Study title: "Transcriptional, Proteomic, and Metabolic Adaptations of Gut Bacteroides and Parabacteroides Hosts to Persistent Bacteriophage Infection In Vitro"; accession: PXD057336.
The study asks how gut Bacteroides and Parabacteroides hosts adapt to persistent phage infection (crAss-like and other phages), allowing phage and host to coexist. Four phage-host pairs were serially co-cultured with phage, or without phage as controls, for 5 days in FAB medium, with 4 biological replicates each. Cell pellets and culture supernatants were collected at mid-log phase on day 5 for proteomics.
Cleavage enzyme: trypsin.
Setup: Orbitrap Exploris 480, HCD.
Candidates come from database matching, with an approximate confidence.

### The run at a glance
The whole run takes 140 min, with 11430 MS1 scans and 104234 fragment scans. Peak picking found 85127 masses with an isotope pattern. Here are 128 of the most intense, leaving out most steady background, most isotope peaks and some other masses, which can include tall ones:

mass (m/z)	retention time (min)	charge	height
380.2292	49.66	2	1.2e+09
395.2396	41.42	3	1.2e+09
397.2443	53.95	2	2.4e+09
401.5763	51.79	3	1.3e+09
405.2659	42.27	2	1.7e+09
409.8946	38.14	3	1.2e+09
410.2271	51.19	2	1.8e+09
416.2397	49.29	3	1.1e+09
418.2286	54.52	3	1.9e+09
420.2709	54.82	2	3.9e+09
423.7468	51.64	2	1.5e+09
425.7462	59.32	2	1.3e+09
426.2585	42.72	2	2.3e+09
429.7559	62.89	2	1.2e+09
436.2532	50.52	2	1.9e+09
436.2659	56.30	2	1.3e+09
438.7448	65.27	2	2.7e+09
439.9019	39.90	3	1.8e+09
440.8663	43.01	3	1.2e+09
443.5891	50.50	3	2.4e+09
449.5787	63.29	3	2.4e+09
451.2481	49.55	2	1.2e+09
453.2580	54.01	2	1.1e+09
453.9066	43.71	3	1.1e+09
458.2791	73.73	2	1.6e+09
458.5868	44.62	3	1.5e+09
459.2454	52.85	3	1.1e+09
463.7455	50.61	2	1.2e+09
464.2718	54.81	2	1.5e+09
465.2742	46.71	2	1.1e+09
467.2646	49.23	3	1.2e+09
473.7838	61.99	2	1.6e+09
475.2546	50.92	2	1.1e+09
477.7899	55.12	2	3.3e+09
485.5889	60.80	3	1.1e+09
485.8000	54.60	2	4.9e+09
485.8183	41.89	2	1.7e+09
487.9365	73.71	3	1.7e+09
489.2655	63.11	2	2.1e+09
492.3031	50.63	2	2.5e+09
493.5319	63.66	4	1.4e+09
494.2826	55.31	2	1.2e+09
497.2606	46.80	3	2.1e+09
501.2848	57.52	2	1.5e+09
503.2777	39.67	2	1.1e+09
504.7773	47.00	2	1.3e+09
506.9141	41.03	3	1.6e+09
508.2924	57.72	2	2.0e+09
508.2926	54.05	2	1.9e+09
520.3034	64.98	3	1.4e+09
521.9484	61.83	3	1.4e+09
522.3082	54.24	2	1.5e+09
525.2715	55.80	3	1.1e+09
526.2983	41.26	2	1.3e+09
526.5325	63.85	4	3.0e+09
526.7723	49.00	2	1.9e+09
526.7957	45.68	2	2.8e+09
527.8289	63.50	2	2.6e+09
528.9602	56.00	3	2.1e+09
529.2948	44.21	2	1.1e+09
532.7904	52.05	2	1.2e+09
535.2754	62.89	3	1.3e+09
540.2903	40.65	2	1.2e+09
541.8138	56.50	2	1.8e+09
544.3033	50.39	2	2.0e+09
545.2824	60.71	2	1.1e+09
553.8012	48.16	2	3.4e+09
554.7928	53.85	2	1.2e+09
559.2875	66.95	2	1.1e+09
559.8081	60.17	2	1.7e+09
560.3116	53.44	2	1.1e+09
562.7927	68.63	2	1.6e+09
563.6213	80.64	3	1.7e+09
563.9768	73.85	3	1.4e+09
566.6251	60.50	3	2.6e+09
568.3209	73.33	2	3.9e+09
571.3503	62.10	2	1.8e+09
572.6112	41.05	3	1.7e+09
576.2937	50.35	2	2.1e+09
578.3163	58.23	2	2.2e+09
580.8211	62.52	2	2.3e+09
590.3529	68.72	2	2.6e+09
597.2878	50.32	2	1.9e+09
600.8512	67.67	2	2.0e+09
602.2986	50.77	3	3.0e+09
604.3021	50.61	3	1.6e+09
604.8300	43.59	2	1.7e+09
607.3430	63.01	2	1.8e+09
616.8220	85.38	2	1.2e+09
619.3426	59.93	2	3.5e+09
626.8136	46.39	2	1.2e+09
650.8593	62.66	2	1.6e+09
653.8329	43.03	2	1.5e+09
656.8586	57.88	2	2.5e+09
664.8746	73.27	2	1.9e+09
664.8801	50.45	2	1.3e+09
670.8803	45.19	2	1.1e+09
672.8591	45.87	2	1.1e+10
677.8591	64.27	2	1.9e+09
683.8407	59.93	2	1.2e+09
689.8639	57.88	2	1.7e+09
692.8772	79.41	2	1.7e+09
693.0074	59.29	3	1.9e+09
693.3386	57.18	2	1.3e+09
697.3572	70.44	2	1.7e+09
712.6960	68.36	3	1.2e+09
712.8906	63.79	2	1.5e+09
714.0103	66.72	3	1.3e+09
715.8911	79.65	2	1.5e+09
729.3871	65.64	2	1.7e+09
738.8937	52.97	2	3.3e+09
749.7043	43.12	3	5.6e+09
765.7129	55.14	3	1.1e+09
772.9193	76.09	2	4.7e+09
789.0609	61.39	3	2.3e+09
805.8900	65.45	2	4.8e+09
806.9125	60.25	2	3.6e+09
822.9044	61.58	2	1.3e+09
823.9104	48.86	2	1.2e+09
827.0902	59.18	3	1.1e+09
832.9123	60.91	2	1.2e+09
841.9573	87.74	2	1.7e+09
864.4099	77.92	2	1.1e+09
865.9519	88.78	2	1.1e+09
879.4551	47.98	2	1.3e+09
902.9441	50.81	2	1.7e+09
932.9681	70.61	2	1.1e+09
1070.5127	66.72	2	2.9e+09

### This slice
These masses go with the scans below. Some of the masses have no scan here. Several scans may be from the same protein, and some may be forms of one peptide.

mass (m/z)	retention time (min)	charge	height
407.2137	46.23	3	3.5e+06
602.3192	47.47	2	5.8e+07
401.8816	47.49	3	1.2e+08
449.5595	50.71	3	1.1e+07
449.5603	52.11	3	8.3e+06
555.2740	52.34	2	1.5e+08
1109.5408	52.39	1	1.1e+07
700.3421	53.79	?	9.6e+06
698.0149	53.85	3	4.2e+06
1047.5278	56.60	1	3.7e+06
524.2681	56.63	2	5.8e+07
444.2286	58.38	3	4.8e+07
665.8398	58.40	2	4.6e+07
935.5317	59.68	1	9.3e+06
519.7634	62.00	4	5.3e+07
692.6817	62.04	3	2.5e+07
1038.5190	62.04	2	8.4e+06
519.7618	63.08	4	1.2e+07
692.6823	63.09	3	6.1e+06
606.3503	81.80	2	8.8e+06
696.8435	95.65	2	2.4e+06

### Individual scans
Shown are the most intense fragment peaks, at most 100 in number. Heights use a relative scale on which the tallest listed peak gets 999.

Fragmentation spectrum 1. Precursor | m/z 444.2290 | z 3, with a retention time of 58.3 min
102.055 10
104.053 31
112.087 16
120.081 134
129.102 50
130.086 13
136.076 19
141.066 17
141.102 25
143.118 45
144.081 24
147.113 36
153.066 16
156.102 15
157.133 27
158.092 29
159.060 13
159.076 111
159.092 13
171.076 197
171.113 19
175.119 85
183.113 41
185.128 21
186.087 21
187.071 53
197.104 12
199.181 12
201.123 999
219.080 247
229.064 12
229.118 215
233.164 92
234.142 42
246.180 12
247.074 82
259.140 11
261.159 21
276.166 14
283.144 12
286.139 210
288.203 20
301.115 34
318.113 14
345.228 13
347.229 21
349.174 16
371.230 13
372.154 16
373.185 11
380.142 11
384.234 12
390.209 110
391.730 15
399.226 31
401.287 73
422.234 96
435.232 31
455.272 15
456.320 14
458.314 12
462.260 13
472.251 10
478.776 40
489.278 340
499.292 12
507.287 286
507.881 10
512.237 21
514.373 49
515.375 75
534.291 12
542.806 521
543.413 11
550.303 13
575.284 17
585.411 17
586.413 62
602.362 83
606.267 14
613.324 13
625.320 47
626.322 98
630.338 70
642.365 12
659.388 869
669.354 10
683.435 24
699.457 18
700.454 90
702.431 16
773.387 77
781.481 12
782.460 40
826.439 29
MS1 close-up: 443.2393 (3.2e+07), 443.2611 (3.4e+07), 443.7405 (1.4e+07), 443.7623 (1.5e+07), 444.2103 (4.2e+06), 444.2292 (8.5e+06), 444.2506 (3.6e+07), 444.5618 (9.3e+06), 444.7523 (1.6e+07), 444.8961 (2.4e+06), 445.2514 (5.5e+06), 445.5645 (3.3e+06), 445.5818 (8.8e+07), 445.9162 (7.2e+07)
Top candidate: DMAGIGRPGMLGR
Reliability: confident, 99%
From: Biotin/lipoyl-binding protein (DW712_00480, A0A414LKQ7, Bacteroides intestinalis)
Assigned peaks:
mz,ion
104.053,Imm-M
112.087,Imm-R-NH3
158.092,y1-NH3
175.119,y1
219.080,a2
229.064,b2-H2O
247.074,b2
318.113,b3
345.228,y3
384.234,int. GIGR
422.234,y8 2+
478.776,y9 2+
507.287,y10 2+
534.291,y11-NH3 2+
542.806,y11 2+
630.338,y6
826.439,y8-NH3
Probably mixed in: DLGLVNTR (2+), giving b2 229.118, y2 276.166, b3 286.139, y3 390.209, b4 399.226, y4 489.278, y5 602.362, y6 659.388

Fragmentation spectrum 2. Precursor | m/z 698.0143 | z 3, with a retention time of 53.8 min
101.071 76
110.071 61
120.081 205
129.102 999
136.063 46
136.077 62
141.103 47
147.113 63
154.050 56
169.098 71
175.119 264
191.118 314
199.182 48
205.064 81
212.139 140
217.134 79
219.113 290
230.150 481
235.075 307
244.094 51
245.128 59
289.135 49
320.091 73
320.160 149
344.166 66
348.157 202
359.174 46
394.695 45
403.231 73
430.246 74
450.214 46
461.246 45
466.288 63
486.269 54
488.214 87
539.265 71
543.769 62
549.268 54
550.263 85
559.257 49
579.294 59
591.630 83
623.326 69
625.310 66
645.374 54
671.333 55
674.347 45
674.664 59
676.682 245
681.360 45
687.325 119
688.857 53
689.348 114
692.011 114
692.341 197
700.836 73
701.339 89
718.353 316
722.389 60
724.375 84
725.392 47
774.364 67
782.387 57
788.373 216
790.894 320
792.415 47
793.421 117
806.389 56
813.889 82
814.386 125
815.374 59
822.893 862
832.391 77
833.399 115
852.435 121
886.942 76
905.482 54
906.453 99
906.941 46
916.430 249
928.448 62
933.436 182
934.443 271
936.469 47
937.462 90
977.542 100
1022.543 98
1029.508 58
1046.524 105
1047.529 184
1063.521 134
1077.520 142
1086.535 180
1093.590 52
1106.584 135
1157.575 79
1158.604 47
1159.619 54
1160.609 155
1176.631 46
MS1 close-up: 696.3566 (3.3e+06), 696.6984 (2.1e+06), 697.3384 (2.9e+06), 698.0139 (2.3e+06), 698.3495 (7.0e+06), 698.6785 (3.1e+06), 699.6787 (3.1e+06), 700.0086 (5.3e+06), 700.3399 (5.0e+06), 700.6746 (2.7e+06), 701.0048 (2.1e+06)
Top candidate: AFTKPFNEAGIQTHM[Oxidation]LDR
Reliability: confident, 99%
From: Biotin/lipoyl-binding protein (DW712_00480, A0A414LKQ7, Bacteroides intestinalis)
Assigned peaks:
mz,ion
101.071,Imm-Q
110.071,Imm-H
120.081,Imm-F
175.119,y1
191.118,a2
219.113,b2
320.160,b3
344.166,y5 2+
359.174,int. PFN
394.695,y6 2+
403.231,y3
430.246,b4-H2O
486.269,y4-CH4SO
488.214,int. PFNE
543.769,y9 2+
550.263,y4
579.294,y10 2+
591.630,y15 3+
623.326,y5-CH4SO
625.310,y16 3+
676.682,precursor-CH4SO 3+
687.325,y5
692.011,precursor-H2O 3+
692.341,precursor-NH3 3+
700.836,y12 2+
701.339,y12 2+ iso1
724.375,y6-CH4SO
774.364,y13 2+
788.373,y6
790.894,y14-CH4SO 2+
813.889,y14-H2O 2+
814.386,y14-NH3 2+
822.893,y14 2+
852.435,y7-CH4SO
886.942,y15 2+
916.430,y7
937.462,y16 2+
1022.543,y9-CH4SO
1029.508,y8
1063.521,b10
1086.535,y9
1157.575,y10
1158.604,b11-H2O
Probably mixed in: SM[Oxidation]IITNPPYGER (2+), giving b2 235.075, b3 348.157, b4 461.246, y6 718.353, y7 832.391, y8 933.436, y9 1046.524

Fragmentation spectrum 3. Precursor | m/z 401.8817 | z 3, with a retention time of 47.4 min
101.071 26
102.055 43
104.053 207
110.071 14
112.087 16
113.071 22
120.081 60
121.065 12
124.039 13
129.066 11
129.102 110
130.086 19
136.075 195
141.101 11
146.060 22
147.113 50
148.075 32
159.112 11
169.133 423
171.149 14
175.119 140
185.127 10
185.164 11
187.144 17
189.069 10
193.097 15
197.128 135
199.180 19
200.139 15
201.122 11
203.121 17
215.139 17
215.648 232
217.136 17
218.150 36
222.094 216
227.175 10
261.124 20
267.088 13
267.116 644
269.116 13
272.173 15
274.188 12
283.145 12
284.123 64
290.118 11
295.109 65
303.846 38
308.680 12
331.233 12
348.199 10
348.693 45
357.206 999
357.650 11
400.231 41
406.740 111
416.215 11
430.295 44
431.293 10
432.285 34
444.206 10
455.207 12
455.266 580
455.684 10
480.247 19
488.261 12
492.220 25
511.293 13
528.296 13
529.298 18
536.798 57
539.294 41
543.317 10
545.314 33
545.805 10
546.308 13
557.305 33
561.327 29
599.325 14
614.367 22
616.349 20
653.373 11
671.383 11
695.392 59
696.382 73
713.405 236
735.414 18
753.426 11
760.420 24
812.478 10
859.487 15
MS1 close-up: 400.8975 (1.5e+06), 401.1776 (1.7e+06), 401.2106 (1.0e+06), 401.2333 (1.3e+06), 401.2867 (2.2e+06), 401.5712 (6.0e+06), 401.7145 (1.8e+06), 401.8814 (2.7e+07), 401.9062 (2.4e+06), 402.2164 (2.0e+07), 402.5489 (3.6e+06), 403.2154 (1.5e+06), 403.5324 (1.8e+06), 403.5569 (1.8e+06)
Top candidate: MYPVPADVRR
Reliability: confident, 99%
From: Biotin/lipoyl-binding protein (DW712_00480, A0A414LKQ7, Bacteroides intestinalis)
Assigned peaks:
mz,ion
104.053,Imm-M
112.087,Imm-R-NH3
136.075,Imm-Y
169.133,int. PV-CO
175.119,y1
197.128,int. PV
215.648,y3 2+
261.124,int. YP
267.116,a2
284.123,int. PAD
295.109,b2
303.846,y8 3+
308.680,y5 2+
348.199,y6-H2O 2+
348.693,y6-NH3 2+
357.206,y6 2+
406.740,y7 2+
455.266,y8 2+
480.247,int. PVPAD
536.798,y9 2+
539.294,int. PADVR
545.314,y4
599.325,y5-NH3
616.349,y5
695.392,y6-H2O
696.382,y6-NH3
713.405,y6
812.478,y7

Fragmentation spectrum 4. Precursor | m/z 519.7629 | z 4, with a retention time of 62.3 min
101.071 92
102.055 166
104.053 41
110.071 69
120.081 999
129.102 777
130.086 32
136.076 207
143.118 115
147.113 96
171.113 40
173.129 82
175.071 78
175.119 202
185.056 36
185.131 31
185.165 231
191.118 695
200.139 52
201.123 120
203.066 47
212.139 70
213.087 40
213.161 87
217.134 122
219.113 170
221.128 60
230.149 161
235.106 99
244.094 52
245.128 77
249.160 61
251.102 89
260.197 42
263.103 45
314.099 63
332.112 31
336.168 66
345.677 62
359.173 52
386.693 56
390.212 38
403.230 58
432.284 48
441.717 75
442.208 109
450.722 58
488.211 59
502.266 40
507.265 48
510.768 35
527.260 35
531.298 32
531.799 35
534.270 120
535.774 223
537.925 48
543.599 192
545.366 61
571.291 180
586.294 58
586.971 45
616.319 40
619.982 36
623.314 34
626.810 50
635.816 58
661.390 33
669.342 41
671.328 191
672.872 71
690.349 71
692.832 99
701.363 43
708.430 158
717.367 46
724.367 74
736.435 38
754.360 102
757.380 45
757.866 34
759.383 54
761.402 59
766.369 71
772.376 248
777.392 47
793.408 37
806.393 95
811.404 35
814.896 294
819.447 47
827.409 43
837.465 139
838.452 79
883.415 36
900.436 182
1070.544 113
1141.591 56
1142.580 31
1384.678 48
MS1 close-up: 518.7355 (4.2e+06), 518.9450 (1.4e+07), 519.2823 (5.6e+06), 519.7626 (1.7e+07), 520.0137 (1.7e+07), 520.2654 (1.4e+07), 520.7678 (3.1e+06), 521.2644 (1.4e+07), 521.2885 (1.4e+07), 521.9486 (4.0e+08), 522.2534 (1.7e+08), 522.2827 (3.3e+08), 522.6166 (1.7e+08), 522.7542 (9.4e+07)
Compared with scan 2, this peptide measures about 16.00 Da lighter. The peaks in common include that scan's b2, y1 and y3. Moved by the same mass, divided by the ion's charge: scan 2's y4 to 534.270, y5 to 671.328, y5 2+ to 336.168, y6 to 772.376, y6 2+ to 386.693.
Top candidate: AFTKPFNEAGIQTHMLDR
Reliability: confident, 99%
From: Biotin/lipoyl-binding protein (DW712_00480, A0A414LKQ7, Bacteroides intestinalis)
Assigned peaks:
mz,ion
101.071,Imm-Q
102.055,Imm-E
104.053,Imm-M
110.071,Imm-H
120.081,Imm-F
143.118,int. GI-CO
171.113,int. GI
175.119,y1
191.118,a2
212.139,int. TK-H2O
217.134,int. PF-CO
219.113,b2
230.149,int. TK
244.094,int. NE
245.128,int. PF
336.168,y5 2+
359.173,int. PFN
386.693,y6 2+
403.230,y3
441.717,y7-H2O 2+
442.208,y7-NH3 2+
450.722,y7 2+
488.211,int. PFNE
507.265,y8 2+
527.260,y9-NH3 2+
534.270,y4
535.774,y9 2+
543.599,y14 3+
571.291,y10 2+
586.294,y15 3+
619.982,y16 3+
626.810,y11-H2O 2+
635.816,y11 2+
671.328,y5
692.832,y12 2+
754.360,y6-H2O
766.369,y13 2+
772.376,y6
814.896,y14 2+
883.415,y7-NH3
900.436,y7
1070.544,y9
1384.678,y12

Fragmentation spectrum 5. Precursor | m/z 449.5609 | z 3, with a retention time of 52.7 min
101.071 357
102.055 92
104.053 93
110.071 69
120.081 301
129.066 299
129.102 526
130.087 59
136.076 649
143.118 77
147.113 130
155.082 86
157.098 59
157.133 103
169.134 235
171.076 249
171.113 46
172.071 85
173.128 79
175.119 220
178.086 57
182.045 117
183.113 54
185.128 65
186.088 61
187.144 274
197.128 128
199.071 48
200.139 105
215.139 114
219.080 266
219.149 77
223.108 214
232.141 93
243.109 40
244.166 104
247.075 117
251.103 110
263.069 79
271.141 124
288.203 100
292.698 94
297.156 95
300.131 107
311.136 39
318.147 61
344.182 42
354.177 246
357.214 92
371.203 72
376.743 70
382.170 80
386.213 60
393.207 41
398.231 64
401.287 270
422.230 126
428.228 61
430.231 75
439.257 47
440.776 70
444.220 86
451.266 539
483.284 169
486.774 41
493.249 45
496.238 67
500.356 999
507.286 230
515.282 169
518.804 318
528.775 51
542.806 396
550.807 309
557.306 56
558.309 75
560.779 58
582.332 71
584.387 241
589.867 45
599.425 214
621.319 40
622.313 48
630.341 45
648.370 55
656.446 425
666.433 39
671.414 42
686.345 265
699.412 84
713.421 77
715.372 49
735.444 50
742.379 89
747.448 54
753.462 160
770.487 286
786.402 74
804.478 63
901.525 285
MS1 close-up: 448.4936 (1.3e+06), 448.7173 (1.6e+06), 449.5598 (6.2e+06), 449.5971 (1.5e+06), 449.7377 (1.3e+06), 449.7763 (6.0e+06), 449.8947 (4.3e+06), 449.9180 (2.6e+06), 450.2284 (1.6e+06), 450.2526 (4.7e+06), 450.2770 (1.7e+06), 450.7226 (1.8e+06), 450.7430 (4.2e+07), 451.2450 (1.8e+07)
Compared with scan 1, this peptide measures about 16.00 Da heavier. The peaks in common include that scan's y1, y6, y8 2+, y10 2+ and y11 2+. Shifted by that mass: scan 1's b2 to 263.069.
Top candidate: DM[Oxidation]AGIGRPGMLGR
Reliability: likely, 70%
Next best: DMAGIGRPGM[Oxidation]LGR (unlikely, 20%)
From: Biotin/lipoyl-binding protein (DW712_00480, A0A414LKQ7, Bacteroides intestinalis)
Assigned peaks under the best match:
mz,ion
104.053,Imm-M
175.119,y1
199.071,b2-CH4SO
232.141,y2
263.069,b2
422.230,y8 2+
428.228,precursor-CH4SO 3+
507.286,y10 2+
542.806,y11 2+
630.341,y6
Probably mixed in: GANGVVLIR (2+), giving b2 129.066, b3 243.109, y2 288.203, b4 300.131, y3 401.287, y4 500.356, y5 599.425, y6 656.446, y7 770.487

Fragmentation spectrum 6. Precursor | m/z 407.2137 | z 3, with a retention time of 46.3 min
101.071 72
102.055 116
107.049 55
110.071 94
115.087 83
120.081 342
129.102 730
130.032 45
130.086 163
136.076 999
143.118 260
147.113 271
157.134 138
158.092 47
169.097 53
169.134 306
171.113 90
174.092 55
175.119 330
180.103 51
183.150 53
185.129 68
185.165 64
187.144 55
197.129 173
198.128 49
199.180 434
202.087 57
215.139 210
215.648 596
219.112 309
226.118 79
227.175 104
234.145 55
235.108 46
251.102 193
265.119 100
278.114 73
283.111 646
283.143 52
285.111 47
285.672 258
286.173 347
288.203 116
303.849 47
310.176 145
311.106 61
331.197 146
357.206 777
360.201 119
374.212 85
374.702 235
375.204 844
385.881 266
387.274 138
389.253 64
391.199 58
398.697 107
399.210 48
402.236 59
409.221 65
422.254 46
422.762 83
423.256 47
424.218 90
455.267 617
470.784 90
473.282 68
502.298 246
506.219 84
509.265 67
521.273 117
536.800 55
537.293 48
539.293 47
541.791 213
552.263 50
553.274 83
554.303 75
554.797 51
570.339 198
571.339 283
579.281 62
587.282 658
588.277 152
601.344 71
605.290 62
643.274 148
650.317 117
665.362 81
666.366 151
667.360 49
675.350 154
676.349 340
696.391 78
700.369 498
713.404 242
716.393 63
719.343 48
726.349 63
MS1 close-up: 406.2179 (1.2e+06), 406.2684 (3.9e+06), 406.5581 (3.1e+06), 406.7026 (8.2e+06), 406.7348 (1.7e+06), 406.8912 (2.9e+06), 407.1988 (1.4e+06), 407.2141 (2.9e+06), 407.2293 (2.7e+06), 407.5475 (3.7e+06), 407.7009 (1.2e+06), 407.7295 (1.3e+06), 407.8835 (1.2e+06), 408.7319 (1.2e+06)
Relative to scan 3, this peptide measures about 16.00 Da heavier. The peaks in common include scan 3's y1, y3 2+, y6, y6 2+, y8 2+, y8 3+ and y9 2+. Moved by the same mass: scan 3's b2 to 311.106.
Top candidate: M[Oxidation]YPVPADVRR
Reliability: confident, 98%
From: Biotin/lipoyl-binding protein (DW712_00480, A0A414LKQ7, Bacteroides intestinalis)
Assigned peaks:
mz,ion
136.076,Imm-Y
158.092,y1-NH3
175.119,y1
215.648,y3 2+
283.111,a2
303.849,y8 3+
311.106,b2
357.206,y6 2+
385.881,precursor-CH4SO 3+
455.267,y8 2+
536.800,y9 2+
539.293,int. PADVR
713.404,y6
726.349,b7-CH4SO

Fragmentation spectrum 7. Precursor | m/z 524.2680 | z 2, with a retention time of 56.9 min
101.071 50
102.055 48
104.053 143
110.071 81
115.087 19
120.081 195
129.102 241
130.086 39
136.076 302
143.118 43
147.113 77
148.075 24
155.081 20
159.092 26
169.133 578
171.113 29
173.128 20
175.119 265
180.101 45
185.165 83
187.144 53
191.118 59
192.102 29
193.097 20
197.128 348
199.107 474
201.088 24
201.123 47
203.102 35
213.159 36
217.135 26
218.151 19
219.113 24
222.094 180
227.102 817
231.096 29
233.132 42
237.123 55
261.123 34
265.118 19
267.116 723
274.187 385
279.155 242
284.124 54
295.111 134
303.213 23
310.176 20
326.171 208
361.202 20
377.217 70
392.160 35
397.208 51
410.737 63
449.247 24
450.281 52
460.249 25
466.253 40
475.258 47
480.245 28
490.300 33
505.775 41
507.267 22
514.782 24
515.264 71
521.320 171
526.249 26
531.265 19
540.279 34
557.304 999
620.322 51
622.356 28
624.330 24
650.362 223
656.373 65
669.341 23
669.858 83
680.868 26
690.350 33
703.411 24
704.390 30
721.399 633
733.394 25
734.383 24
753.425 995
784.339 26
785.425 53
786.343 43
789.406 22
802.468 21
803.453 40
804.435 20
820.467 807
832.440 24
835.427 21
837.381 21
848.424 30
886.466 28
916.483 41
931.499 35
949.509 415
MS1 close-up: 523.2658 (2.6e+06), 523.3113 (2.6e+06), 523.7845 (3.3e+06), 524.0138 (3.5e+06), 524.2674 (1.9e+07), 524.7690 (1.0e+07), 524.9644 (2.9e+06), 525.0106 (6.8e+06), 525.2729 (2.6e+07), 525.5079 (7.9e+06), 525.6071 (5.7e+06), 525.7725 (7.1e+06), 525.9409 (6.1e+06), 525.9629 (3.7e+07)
Against scan 3, this peptide measures about 156.10 Da lighter. Recurring here: scan 3's b2 and y1. Moved by the same mass, divided by the ion's charge: scan 3's y5 to 460.249 (y4 here), y6 to 557.304 (y5 here), y6 2+ to 279.155 (y5 2+ here), y7 to 656.373 (y6 here), y8 2+ to 377.217 (y7 2+ here).
Top candidate: MYPVPADVR
Reliability: confident, 99%
From: Biotin/lipoyl-binding protein (DW712_00480, A0A414LKQ7, Bacteroides intestinalis)
Assigned peaks:
mz,ion
104.053,Imm-M
136.076,Imm-Y
175.119,y1
267.116,a2
274.187,y2
279.155,y5 2+
284.124,int. PAD
295.111,b2
377.217,y7 2+
392.160,b3
460.249,y4
480.245,int. PVPAD
515.264,precursor-H2O 2+
540.279,y5-NH3
557.304,y5
656.373,y6
753.425,y7
916.483,y8

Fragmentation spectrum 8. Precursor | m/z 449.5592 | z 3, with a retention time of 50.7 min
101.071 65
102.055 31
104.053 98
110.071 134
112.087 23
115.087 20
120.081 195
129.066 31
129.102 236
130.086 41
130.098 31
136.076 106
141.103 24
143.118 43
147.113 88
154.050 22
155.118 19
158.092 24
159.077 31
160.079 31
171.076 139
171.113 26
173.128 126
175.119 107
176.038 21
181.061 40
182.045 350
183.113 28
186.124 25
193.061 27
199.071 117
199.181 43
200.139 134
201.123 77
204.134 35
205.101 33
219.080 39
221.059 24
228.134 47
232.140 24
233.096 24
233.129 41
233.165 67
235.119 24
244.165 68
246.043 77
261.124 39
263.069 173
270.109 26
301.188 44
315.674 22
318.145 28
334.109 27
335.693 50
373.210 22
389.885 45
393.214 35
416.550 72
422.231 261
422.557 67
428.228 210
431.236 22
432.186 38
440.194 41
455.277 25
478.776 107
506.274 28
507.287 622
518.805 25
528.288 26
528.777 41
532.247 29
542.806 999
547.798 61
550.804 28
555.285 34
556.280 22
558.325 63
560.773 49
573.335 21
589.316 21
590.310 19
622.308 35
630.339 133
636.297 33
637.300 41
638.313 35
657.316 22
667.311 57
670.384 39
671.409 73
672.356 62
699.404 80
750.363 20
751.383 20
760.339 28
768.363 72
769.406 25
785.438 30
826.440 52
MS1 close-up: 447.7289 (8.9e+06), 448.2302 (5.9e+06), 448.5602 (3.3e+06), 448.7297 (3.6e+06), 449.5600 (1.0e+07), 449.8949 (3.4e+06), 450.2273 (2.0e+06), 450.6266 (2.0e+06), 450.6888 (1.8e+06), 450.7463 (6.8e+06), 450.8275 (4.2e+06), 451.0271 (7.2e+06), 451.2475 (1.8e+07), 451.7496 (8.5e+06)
Against scan 1, the neutral mass is about 15.99 Da heavier. The peaks in common include scan 1's y1, y6, y8 2+, y9 2+, y10 2+ and y11 2+. Moved by the same mass: that scan's b2 to 263.069, b3 to 334.109.
Top candidate: DM[Oxidation]AGIGRPGMLGR
Reliability: confident, 99%
From: Biotin/lipoyl-binding protein (DW712_00480, A0A414LKQ7, Bacteroides intestinalis)
Assigned peaks:
mz,ion
104.053,Imm-M
112.087,Imm-R-NH3
158.092,y1-NH3
175.119,y1
199.071,b2-CH4SO
228.134,int. GIG
232.140,y2
263.069,b2
270.109,b3-CH4SO
315.674,y6 2+
334.109,b3
422.231,y8 2+
428.228,precursor-CH4SO 3+
478.776,y9 2+
507.287,y10 2+
542.806,y11 2+
630.339,y6
826.440,y8-NH3

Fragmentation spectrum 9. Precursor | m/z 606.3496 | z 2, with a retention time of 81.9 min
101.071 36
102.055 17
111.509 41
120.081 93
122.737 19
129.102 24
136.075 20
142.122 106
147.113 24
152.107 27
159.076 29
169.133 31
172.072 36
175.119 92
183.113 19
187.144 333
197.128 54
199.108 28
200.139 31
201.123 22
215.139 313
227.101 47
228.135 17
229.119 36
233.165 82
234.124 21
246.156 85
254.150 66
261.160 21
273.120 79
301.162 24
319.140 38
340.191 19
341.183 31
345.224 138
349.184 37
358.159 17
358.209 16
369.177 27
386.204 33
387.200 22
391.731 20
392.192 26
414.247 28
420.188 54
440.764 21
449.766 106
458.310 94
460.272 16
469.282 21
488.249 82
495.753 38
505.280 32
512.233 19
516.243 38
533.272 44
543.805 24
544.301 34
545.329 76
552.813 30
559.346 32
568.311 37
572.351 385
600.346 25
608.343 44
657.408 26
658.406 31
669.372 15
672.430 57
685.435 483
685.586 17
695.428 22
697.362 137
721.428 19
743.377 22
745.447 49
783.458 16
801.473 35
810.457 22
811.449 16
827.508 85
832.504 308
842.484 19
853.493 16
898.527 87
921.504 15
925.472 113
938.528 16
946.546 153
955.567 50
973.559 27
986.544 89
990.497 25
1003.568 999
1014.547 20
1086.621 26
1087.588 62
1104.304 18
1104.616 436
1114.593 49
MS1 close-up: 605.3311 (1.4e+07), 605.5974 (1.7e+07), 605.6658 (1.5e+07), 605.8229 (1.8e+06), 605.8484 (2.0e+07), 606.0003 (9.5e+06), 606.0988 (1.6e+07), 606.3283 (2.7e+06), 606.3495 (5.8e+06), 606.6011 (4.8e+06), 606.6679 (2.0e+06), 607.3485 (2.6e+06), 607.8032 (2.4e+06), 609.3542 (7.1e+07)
Top candidate: ELAPEIVELAK
Reliability: likely, 75%
From: a variant or close relative of Biotin/lipoyl-binding protein (DW712_00480, A0A414LKQ7, Bacteroides intestinalis), if the peptide is right
Assigned peaks:
mz,ion
102.055,a1
129.102,y1-H2O
147.113,y1
200.139,y2-H2O
201.123,y2-NH3
215.139,a2
440.764,y8-H2O 2+
449.766,y8 2+
460.272,y4
559.346,y5
672.430,y6
783.458,y7-H2O
801.473,y7
898.527,y8

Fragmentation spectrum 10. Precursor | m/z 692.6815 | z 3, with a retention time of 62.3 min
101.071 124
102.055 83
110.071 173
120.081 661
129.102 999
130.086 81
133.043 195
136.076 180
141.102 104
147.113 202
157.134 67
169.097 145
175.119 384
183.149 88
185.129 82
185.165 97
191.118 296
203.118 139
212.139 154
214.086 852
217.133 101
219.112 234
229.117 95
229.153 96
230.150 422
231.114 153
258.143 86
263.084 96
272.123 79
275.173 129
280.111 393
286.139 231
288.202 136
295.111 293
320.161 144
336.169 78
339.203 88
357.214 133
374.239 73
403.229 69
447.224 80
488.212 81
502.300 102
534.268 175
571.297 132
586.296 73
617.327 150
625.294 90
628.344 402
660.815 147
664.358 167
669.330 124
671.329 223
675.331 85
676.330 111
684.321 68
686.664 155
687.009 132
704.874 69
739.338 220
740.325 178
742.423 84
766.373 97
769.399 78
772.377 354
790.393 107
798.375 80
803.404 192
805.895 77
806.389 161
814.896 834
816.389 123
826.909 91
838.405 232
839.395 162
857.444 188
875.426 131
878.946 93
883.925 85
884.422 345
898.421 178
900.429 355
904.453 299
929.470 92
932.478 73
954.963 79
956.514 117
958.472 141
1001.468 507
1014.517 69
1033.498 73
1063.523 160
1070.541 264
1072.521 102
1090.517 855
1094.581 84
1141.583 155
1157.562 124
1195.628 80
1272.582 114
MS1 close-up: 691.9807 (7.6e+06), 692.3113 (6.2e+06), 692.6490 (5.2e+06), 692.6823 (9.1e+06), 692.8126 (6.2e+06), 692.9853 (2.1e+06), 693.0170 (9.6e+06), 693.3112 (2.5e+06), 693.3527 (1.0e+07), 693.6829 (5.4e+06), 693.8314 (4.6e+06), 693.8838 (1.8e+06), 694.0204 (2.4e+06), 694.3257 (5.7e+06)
Same neutral mass as scan 4, in a different charge state and at about the same time. Recurring here: scan 4's y5 2+, y6, y7, y9, y10 2+, y13 2+, y14 2+ and y15 3+.
Top candidate: AFTKPFNEAGIQTHMLDR
Reliability: confident, 99%
From: Biotin/lipoyl-binding protein (DW712_00480, A0A414LKQ7, Bacteroides intestinalis)
Assigned peaks:
mz,ion
101.071,Imm-Q
102.055,Imm-E
110.071,Imm-H
120.081,Imm-F
175.119,y1
191.118,a2
219.112,b2
320.161,b3
336.169,y5 2+
403.229,y3
488.212,int. PFNE
534.268,y4
571.297,y10 2+
586.296,y15 3+
671.329,y5
684.321,y12-NH3 2+
687.009,precursor-NH3 3+
766.373,y13 2+
772.377,y6
805.895,y14-H2O 2+
806.389,y14-NH3 2+
814.896,y14 2+
878.946,y15 2+
900.429,y7
929.470,y16 2+
1063.523,b10
1070.541,y9
1141.583,y10
Probably mixed in: FM[Oxidation]GETWDQVQK (2+), giving y1 147.113, y2 275.173, b2 295.111, y3 374.239, y4 502.300, y5 617.327, y6 803.404, y7 904.453, y8 1033.498, y9 1090.517

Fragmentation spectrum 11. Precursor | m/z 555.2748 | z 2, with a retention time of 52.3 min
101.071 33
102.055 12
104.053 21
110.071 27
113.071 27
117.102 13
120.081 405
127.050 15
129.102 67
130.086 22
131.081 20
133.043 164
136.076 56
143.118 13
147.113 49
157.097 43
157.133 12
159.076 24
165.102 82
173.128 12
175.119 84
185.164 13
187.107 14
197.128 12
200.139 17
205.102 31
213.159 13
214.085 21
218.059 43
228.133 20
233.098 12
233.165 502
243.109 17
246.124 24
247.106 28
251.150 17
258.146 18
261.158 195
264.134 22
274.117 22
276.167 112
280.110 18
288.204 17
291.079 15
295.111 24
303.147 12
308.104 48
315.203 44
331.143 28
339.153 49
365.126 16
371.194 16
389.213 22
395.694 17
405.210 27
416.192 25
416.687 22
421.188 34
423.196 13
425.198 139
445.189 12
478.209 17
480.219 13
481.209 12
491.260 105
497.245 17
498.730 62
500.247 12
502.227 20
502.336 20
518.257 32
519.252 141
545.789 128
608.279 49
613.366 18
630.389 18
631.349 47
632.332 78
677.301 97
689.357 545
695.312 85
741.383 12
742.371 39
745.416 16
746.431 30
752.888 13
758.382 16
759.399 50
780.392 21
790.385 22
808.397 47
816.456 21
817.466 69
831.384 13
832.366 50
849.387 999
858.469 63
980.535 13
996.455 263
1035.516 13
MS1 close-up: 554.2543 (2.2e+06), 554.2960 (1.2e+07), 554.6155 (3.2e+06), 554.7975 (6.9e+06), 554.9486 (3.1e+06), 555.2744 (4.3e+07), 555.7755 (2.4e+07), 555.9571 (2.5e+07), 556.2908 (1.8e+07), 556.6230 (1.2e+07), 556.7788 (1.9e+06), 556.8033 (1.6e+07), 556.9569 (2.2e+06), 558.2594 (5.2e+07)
Top candidate: IFC[Carbamidomethyl]GLNETR
Reliability: confident, 99%
From: Biotin/lipoyl-binding protein (DW712_00480, A0A414LKQ7, Bacteroides intestinalis)
Assigned peaks:
mz,ion
102.055,Imm-E
120.081,Imm-F
133.043,Imm-C(cam)
175.119,y1
200.139,int. LN-CO
218.059,int. C[Carbamidomethyl]G
228.133,int. LN
233.165,a2
261.158,b2
276.167,y2
280.110,int. FC[Carbamidomethyl]-CO
308.104,int. FC[Carbamidomethyl]
331.143,int. C[Carbamidomethyl]GL
365.126,int. FC[Carbamidomethyl]G
405.210,y3
416.192,y7-H2O 2+
416.687,y7-NH3 2+
421.188,b3
425.198,y7 2+
445.189,int. C[Carbamidomethyl]GLN
478.209,b4
498.730,y8 2+
502.227,y4-NH3
519.252,y4
632.332,y5
689.357,y6
831.384,y7-H2O
832.366,y7-NH3
849.387,y7
996.455,y8
Probably mixed in: HLGDGQSIVQIENQK (3+), giving y1 147.113, b2 251.150, y3 389.213, b4 423.196, b5 480.219, y4 518.257, b6 608.279, b7 695.312, y6 759.399, b8 808.397, y7 858.469, b10 1035.516

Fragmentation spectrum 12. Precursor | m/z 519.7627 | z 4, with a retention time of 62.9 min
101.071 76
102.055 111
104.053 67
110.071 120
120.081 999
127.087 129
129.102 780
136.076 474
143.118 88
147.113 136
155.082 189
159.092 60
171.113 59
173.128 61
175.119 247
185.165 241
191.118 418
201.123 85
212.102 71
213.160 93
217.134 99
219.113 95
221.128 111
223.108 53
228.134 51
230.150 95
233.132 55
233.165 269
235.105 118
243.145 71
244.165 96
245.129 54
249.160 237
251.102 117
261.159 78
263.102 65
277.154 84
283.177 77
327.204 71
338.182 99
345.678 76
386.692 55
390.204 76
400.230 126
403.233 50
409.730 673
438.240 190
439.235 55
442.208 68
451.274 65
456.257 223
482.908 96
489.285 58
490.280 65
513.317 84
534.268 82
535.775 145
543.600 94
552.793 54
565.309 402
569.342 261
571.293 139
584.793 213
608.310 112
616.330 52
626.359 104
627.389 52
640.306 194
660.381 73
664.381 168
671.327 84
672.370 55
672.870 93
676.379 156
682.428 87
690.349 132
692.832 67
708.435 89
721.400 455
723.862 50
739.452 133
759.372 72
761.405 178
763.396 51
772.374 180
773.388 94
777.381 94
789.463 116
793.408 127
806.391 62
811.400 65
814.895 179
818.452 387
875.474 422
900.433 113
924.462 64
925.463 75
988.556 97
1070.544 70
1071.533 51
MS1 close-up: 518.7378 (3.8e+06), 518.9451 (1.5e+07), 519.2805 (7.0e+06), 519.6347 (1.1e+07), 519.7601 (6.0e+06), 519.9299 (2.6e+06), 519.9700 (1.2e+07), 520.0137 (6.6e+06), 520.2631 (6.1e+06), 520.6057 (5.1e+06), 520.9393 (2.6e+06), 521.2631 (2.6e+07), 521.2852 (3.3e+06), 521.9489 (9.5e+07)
Same precursor as scan 4. Shared peaks include that scan's y6 2+, y7, y9, y9 2+, y10 2+, y12 2+, y14 2+ and y14 3+.
Top candidate: AFTKPFNEAGIQTHMLDR
Reliability: confident, 99%
From: Biotin/lipoyl-binding protein (DW712_00480, A0A414LKQ7, Bacteroides intestinalis)
Assigned peaks:
mz,ion
101.071,Imm-Q
102.055,Imm-E
104.053,Imm-M
110.071,Imm-H
120.081,Imm-F
175.119,y1
191.118,a2
219.113,b2
327.204,int. TKP
338.182,b6-NH3 2+
386.692,y6 2+
403.233,y3
442.208,y7-NH3 2+
534.268,y4
535.775,y9 2+
543.600,y14 3+
571.293,y10 2+
671.327,y5
692.832,y12 2+
772.374,y6
806.391,y14-NH3 2+
814.895,y14 2+
900.433,y7
1070.544,y9
Probably mixed in: NKNVLLGPGVNIYR (3+), giving b2 243.145, b4 456.257, y4 565.309, b5 569.342, y5 664.381, b6 682.428, y6 721.400, y7 818.452, y8 875.474, y9 988.556

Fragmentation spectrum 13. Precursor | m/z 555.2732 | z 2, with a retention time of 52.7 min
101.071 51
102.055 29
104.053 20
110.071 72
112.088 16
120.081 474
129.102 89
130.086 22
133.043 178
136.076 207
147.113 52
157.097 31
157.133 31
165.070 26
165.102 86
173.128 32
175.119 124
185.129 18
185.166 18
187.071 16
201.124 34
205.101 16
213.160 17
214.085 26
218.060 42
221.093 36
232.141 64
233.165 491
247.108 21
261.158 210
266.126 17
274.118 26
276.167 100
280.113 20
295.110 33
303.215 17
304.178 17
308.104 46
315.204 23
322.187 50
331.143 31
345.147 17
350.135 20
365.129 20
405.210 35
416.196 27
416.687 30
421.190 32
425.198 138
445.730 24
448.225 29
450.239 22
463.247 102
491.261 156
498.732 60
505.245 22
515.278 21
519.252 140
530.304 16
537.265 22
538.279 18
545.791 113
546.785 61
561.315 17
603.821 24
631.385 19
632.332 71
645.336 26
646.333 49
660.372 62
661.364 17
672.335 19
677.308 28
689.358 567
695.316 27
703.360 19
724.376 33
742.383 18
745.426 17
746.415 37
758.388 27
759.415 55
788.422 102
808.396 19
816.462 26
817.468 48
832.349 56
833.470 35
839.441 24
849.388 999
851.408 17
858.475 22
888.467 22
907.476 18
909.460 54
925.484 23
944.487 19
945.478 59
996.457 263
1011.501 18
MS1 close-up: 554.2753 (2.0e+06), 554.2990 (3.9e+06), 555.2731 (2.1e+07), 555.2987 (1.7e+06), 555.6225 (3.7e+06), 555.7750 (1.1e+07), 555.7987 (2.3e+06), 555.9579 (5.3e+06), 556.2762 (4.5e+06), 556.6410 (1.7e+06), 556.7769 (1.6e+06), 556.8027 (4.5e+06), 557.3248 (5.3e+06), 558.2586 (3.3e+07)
Same precursor as scan 11 and at about the same time. Shared peaks include scan 11's y3, y4, y5, y6, y7, y7 2+, y8 and y8 2+.
Top candidate: IFC[Carbamidomethyl]GLNETR
Reliability: confident, 99%
From: Biotin/lipoyl-binding protein (DW712_00480, A0A414LKQ7, Bacteroides intestinalis)
Assigned peaks:
mz,ion
102.055,Imm-E
112.088,Imm-R-NH3
120.081,Imm-F
133.043,Imm-C(cam)
175.119,y1
218.060,int. C[Carbamidomethyl]G
233.165,a2
261.158,b2
276.167,y2
280.113,int. FC[Carbamidomethyl]-CO
308.104,int. FC[Carbamidomethyl]
331.143,int. C[Carbamidomethyl]GL
365.129,int. FC[Carbamidomethyl]G
405.210,y3
416.196,y7-H2O 2+
416.687,y7-NH3 2+
421.190,b3
425.198,y7 2+
498.732,y8 2+
519.252,y4
632.332,y5
672.335,y6-NH3
689.358,y6
849.388,y7
996.457,y8

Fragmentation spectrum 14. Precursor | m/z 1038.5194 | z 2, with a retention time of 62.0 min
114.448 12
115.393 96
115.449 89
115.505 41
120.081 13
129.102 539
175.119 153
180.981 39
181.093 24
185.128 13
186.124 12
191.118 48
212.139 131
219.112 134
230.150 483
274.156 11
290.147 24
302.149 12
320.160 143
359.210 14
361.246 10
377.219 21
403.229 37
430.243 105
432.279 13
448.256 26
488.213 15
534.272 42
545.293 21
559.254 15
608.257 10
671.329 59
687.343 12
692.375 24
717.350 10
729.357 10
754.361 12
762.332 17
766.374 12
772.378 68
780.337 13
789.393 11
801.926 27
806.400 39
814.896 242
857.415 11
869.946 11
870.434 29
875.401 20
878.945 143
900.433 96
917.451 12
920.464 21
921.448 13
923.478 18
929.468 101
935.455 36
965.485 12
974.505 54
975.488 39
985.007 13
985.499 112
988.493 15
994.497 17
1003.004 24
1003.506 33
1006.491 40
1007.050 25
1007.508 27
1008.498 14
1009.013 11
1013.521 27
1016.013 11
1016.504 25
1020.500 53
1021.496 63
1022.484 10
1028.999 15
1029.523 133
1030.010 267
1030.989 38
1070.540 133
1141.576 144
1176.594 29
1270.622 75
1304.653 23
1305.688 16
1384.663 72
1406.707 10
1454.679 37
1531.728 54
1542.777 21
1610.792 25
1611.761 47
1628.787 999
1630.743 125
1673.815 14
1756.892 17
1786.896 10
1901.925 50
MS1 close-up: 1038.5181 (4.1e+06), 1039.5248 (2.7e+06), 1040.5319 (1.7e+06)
Same neutral mass as scan 10, at another charge and at about the same time. The peaks in common include scan 10's y6, y7, y9, y10, y13 2+, y14 2+, y15 2+ and y16 2+.
Top candidate: AFTKPFNEAGIQTHMLDR
Reliability: confident, 99%
From: Biotin/lipoyl-binding protein (DW712_00480, A0A414LKQ7, Bacteroides intestinalis)
Assigned peaks:
mz,ion
120.081,Imm-F
175.119,y1
191.118,a2
212.139,int. TK-H2O
219.112,b2
230.150,int. TK
290.147,y2
302.149,b3-H2O
320.160,b3
359.210,int. FTK-H2O
377.219,int. FTK
403.229,y3
430.243,b4-H2O
448.256,b4
488.213,int. PFNE
534.272,y4
559.254,int. PFNEA
671.329,y5
692.375,b6
754.361,y6-H2O
766.374,y13 2+
772.378,y6
789.393,b7-NH3
814.896,y14 2+
869.946,y15-H2O 2+
870.434,y15-NH3 2+
878.945,y15 2+
900.433,y7
917.451,b8-H2O
920.464,y16-H2O 2+
929.468,y16 2+
935.455,b8
988.493,b9-H2O
994.497,y17-NH3 2+
1003.004,y17 2+
1003.506,y17 2+ iso1
1006.491,b9
1013.521,y8
1029.523,precursor-H2O 2+
1030.010,precursor-NH3 2+
1070.540,y9
1141.576,y10
1176.594,b11
1270.622,y11
1304.653,b12
1384.663,y12
1531.728,y13
1542.777,b14
1610.792,y14-H2O
1611.761,y14-NH3
1628.787,y14
1673.815,b15
1756.892,y15
1786.896,b16
1901.925,b17

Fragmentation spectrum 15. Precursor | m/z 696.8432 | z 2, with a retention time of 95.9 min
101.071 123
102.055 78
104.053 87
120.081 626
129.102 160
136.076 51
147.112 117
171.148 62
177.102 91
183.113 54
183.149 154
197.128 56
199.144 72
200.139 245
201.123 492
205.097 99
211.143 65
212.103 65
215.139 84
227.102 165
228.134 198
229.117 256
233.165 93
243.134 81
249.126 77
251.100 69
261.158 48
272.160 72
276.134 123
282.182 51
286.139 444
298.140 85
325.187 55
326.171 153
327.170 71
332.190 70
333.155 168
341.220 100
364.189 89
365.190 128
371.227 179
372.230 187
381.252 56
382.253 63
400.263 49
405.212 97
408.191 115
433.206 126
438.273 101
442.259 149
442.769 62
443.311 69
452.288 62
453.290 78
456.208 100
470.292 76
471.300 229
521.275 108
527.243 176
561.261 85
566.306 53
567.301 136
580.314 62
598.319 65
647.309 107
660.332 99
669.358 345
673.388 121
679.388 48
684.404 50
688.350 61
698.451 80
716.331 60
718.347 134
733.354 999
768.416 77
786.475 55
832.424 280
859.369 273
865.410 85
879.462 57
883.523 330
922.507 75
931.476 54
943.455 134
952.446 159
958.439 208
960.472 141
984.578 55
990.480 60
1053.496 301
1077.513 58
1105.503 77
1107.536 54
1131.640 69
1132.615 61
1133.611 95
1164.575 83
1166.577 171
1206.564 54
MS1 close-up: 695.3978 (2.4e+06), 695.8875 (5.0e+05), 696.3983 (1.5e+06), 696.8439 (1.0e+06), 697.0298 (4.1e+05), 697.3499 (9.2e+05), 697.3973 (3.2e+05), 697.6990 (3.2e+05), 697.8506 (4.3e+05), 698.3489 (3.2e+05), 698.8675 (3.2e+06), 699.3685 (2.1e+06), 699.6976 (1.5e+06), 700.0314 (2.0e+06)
Top candidate: DLGFQVPDINM[Oxidation]K
Reliability: confident, 99%
From: Biotin/lipoyl-binding protein (DW712_00480, A0A414LKQ7, Bacteroides intestinalis)
Assigned peaks:
mz,ion
101.071,Imm-Q
104.053,Imm-M
120.081,Imm-F
129.102,y1-H2O
147.112,y1
201.123,a2
229.117,b2
286.139,b3
325.187,int. QVP
326.171,int. PDI
333.155,int. GFQ
405.212,a4
408.191,y3
433.206,b4
521.275,y4
561.261,b5
660.332,b6
669.358,y6-CH4SO
716.331,y6-NH3
733.354,y6
832.424,y7
943.455,y8-NH3
960.472,y8
1107.536,y9
1164.575,y10
Probably mixed in: MNVRDNEVFTPIDLINAK (3+), giving y3 332.190, y6 673.388, y7 786.475, b7 859.369, y8 883.523, b8 958.439, b9 1105.503, y10 1131.640

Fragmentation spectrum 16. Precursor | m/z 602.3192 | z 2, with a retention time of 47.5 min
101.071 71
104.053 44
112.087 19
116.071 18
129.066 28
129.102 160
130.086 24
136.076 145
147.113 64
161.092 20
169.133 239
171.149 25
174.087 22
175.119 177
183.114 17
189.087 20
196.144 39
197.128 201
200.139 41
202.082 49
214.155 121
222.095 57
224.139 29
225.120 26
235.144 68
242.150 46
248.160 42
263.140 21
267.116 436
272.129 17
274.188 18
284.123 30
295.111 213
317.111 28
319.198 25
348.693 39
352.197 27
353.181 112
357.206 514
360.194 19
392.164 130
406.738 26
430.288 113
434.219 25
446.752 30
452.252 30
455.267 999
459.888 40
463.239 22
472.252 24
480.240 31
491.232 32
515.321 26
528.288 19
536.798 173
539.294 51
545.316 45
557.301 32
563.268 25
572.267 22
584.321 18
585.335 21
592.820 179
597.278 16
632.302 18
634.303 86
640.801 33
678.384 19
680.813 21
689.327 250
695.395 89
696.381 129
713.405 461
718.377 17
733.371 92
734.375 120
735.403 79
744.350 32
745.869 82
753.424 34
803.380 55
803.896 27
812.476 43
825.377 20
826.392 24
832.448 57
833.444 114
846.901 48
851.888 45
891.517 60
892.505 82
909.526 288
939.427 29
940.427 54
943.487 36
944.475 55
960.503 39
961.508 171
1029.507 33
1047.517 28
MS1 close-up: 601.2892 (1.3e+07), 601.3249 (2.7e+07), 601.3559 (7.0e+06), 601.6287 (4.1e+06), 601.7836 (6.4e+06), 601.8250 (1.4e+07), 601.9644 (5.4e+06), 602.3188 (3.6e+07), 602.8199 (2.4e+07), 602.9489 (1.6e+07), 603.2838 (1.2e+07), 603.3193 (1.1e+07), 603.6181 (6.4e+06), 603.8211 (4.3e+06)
Same neutral mass as scan 3, in a different charge state and at about the same time. Recurring here: scan 3's y1, y4, y6, y6 2+, y7, y7 2+, y8 2+ and y9 2+.
Top candidate: MYPVPADVRR
Reliability: confident, 99%
From: Biotin/lipoyl-binding protein (DW712_00480, A0A414LKQ7, Bacteroides intestinalis)
Assigned peaks:
mz,ion
104.053,Imm-M
112.087,Imm-R-NH3
136.076,Imm-Y
169.133,int. PV-CO
175.119,y1
197.128,int. PV
267.116,a2
284.123,int. PAD
295.111,b2
348.693,y6-NH3 2+
357.206,y6 2+
360.194,int. YPV
392.164,b3
406.738,y7 2+
430.288,y3
446.752,y8-NH3 2+
455.267,y8 2+
463.239,a4
491.232,b4
528.288,y4-NH3
536.798,y9 2+
539.294,int. PADVR
545.316,y4
695.395,y6-H2O
696.381,y6-NH3
713.405,y6
812.476,y7
891.517,y8-H2O
892.505,y8-NH3
909.526,y8
Probably mixed in: QIQVVAEDATK (2+), giving y1 147.113, b2 242.150, y2 248.160, y3 319.198, y5 563.268, y6 634.303, y7 733.371, y9 960.503

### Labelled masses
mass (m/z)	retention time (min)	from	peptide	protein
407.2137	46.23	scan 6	M[Oxidation]YPVPADVRR	Biotin/lipoyl-binding protein (A0A414LKQ7)
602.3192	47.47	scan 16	MYPVPADVRR	Biotin/lipoyl-binding protein (A0A414LKQ7)
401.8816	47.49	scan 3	MYPVPADVRR	Biotin/lipoyl-binding protein (A0A414LKQ7)
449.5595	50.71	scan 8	DM[Oxidation]AGIGRPGMLGR	Biotin/lipoyl-binding protein (A0A414LKQ7)
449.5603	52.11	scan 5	DM[Oxidation]AGIGRPGMLGR (site uncertain)	Biotin/lipoyl-binding protein (A0A414LKQ7)
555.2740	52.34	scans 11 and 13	IFC[Carbamidomethyl]GLNETR	Biotin/lipoyl-binding protein (A0A414LKQ7)
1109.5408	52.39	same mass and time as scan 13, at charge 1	IFC[Carbamidomethyl]GLNETR	Biotin/lipoyl-binding protein (A0A414LKQ7)
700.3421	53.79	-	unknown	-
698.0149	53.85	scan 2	AFTKPFNEAGIQTHM[Oxidation]LDR	Biotin/lipoyl-binding protein (A0A414LKQ7)
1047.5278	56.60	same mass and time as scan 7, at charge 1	MYPVPADVR	Biotin/lipoyl-binding protein (A0A414LKQ7)
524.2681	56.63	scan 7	MYPVPADVR	Biotin/lipoyl-binding protein (A0A414LKQ7)
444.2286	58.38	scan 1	DMAGIGRPGMLGR	Biotin/lipoyl-binding protein (A0A414LKQ7)
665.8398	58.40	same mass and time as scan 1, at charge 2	DMAGIGRPGMLGR	Biotin/lipoyl-binding protein (A0A414LKQ7)
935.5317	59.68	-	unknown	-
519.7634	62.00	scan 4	AFTKPFNEAGIQTHMLDR	Biotin/lipoyl-binding protein (A0A414LKQ7)
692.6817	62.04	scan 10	AFTKPFNEAGIQTHMLDR	Biotin/lipoyl-binding protein (A0A414LKQ7)
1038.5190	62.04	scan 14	AFTKPFNEAGIQTHMLDR	Biotin/lipoyl-binding protein (A0A414LKQ7)
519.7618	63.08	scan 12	AFTKPFNEAGIQTHMLDR	Biotin/lipoyl-binding protein (A0A414LKQ7)
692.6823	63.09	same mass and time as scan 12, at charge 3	AFTKPFNEAGIQTHMLDR	Biotin/lipoyl-binding protein (A0A414LKQ7)
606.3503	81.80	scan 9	ELAPEIVELAK (uncertain)	a variant or close relative of Biotin/lipoyl-binding protein (A0A414LKQ7), if the peptide is right
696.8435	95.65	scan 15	DLGFQVPDINM[Oxidation]K	Biotin/lipoyl-binding protein (A0A414LKQ7)

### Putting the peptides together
- Scans 1, 2, 3, 4, 5, 6, 7, 8, 10, 11, 12, 13, 14, 15 and 16: 6 peptides of Biotin/lipoyl-binding protein (DW712_00480, A0A414LKQ7, Bacteroides intestinalis). These scans cover residues 68-85, 92-101, 117-125, 177-189 and 254-265 of its 591 residues. Scan 9 may belong here too.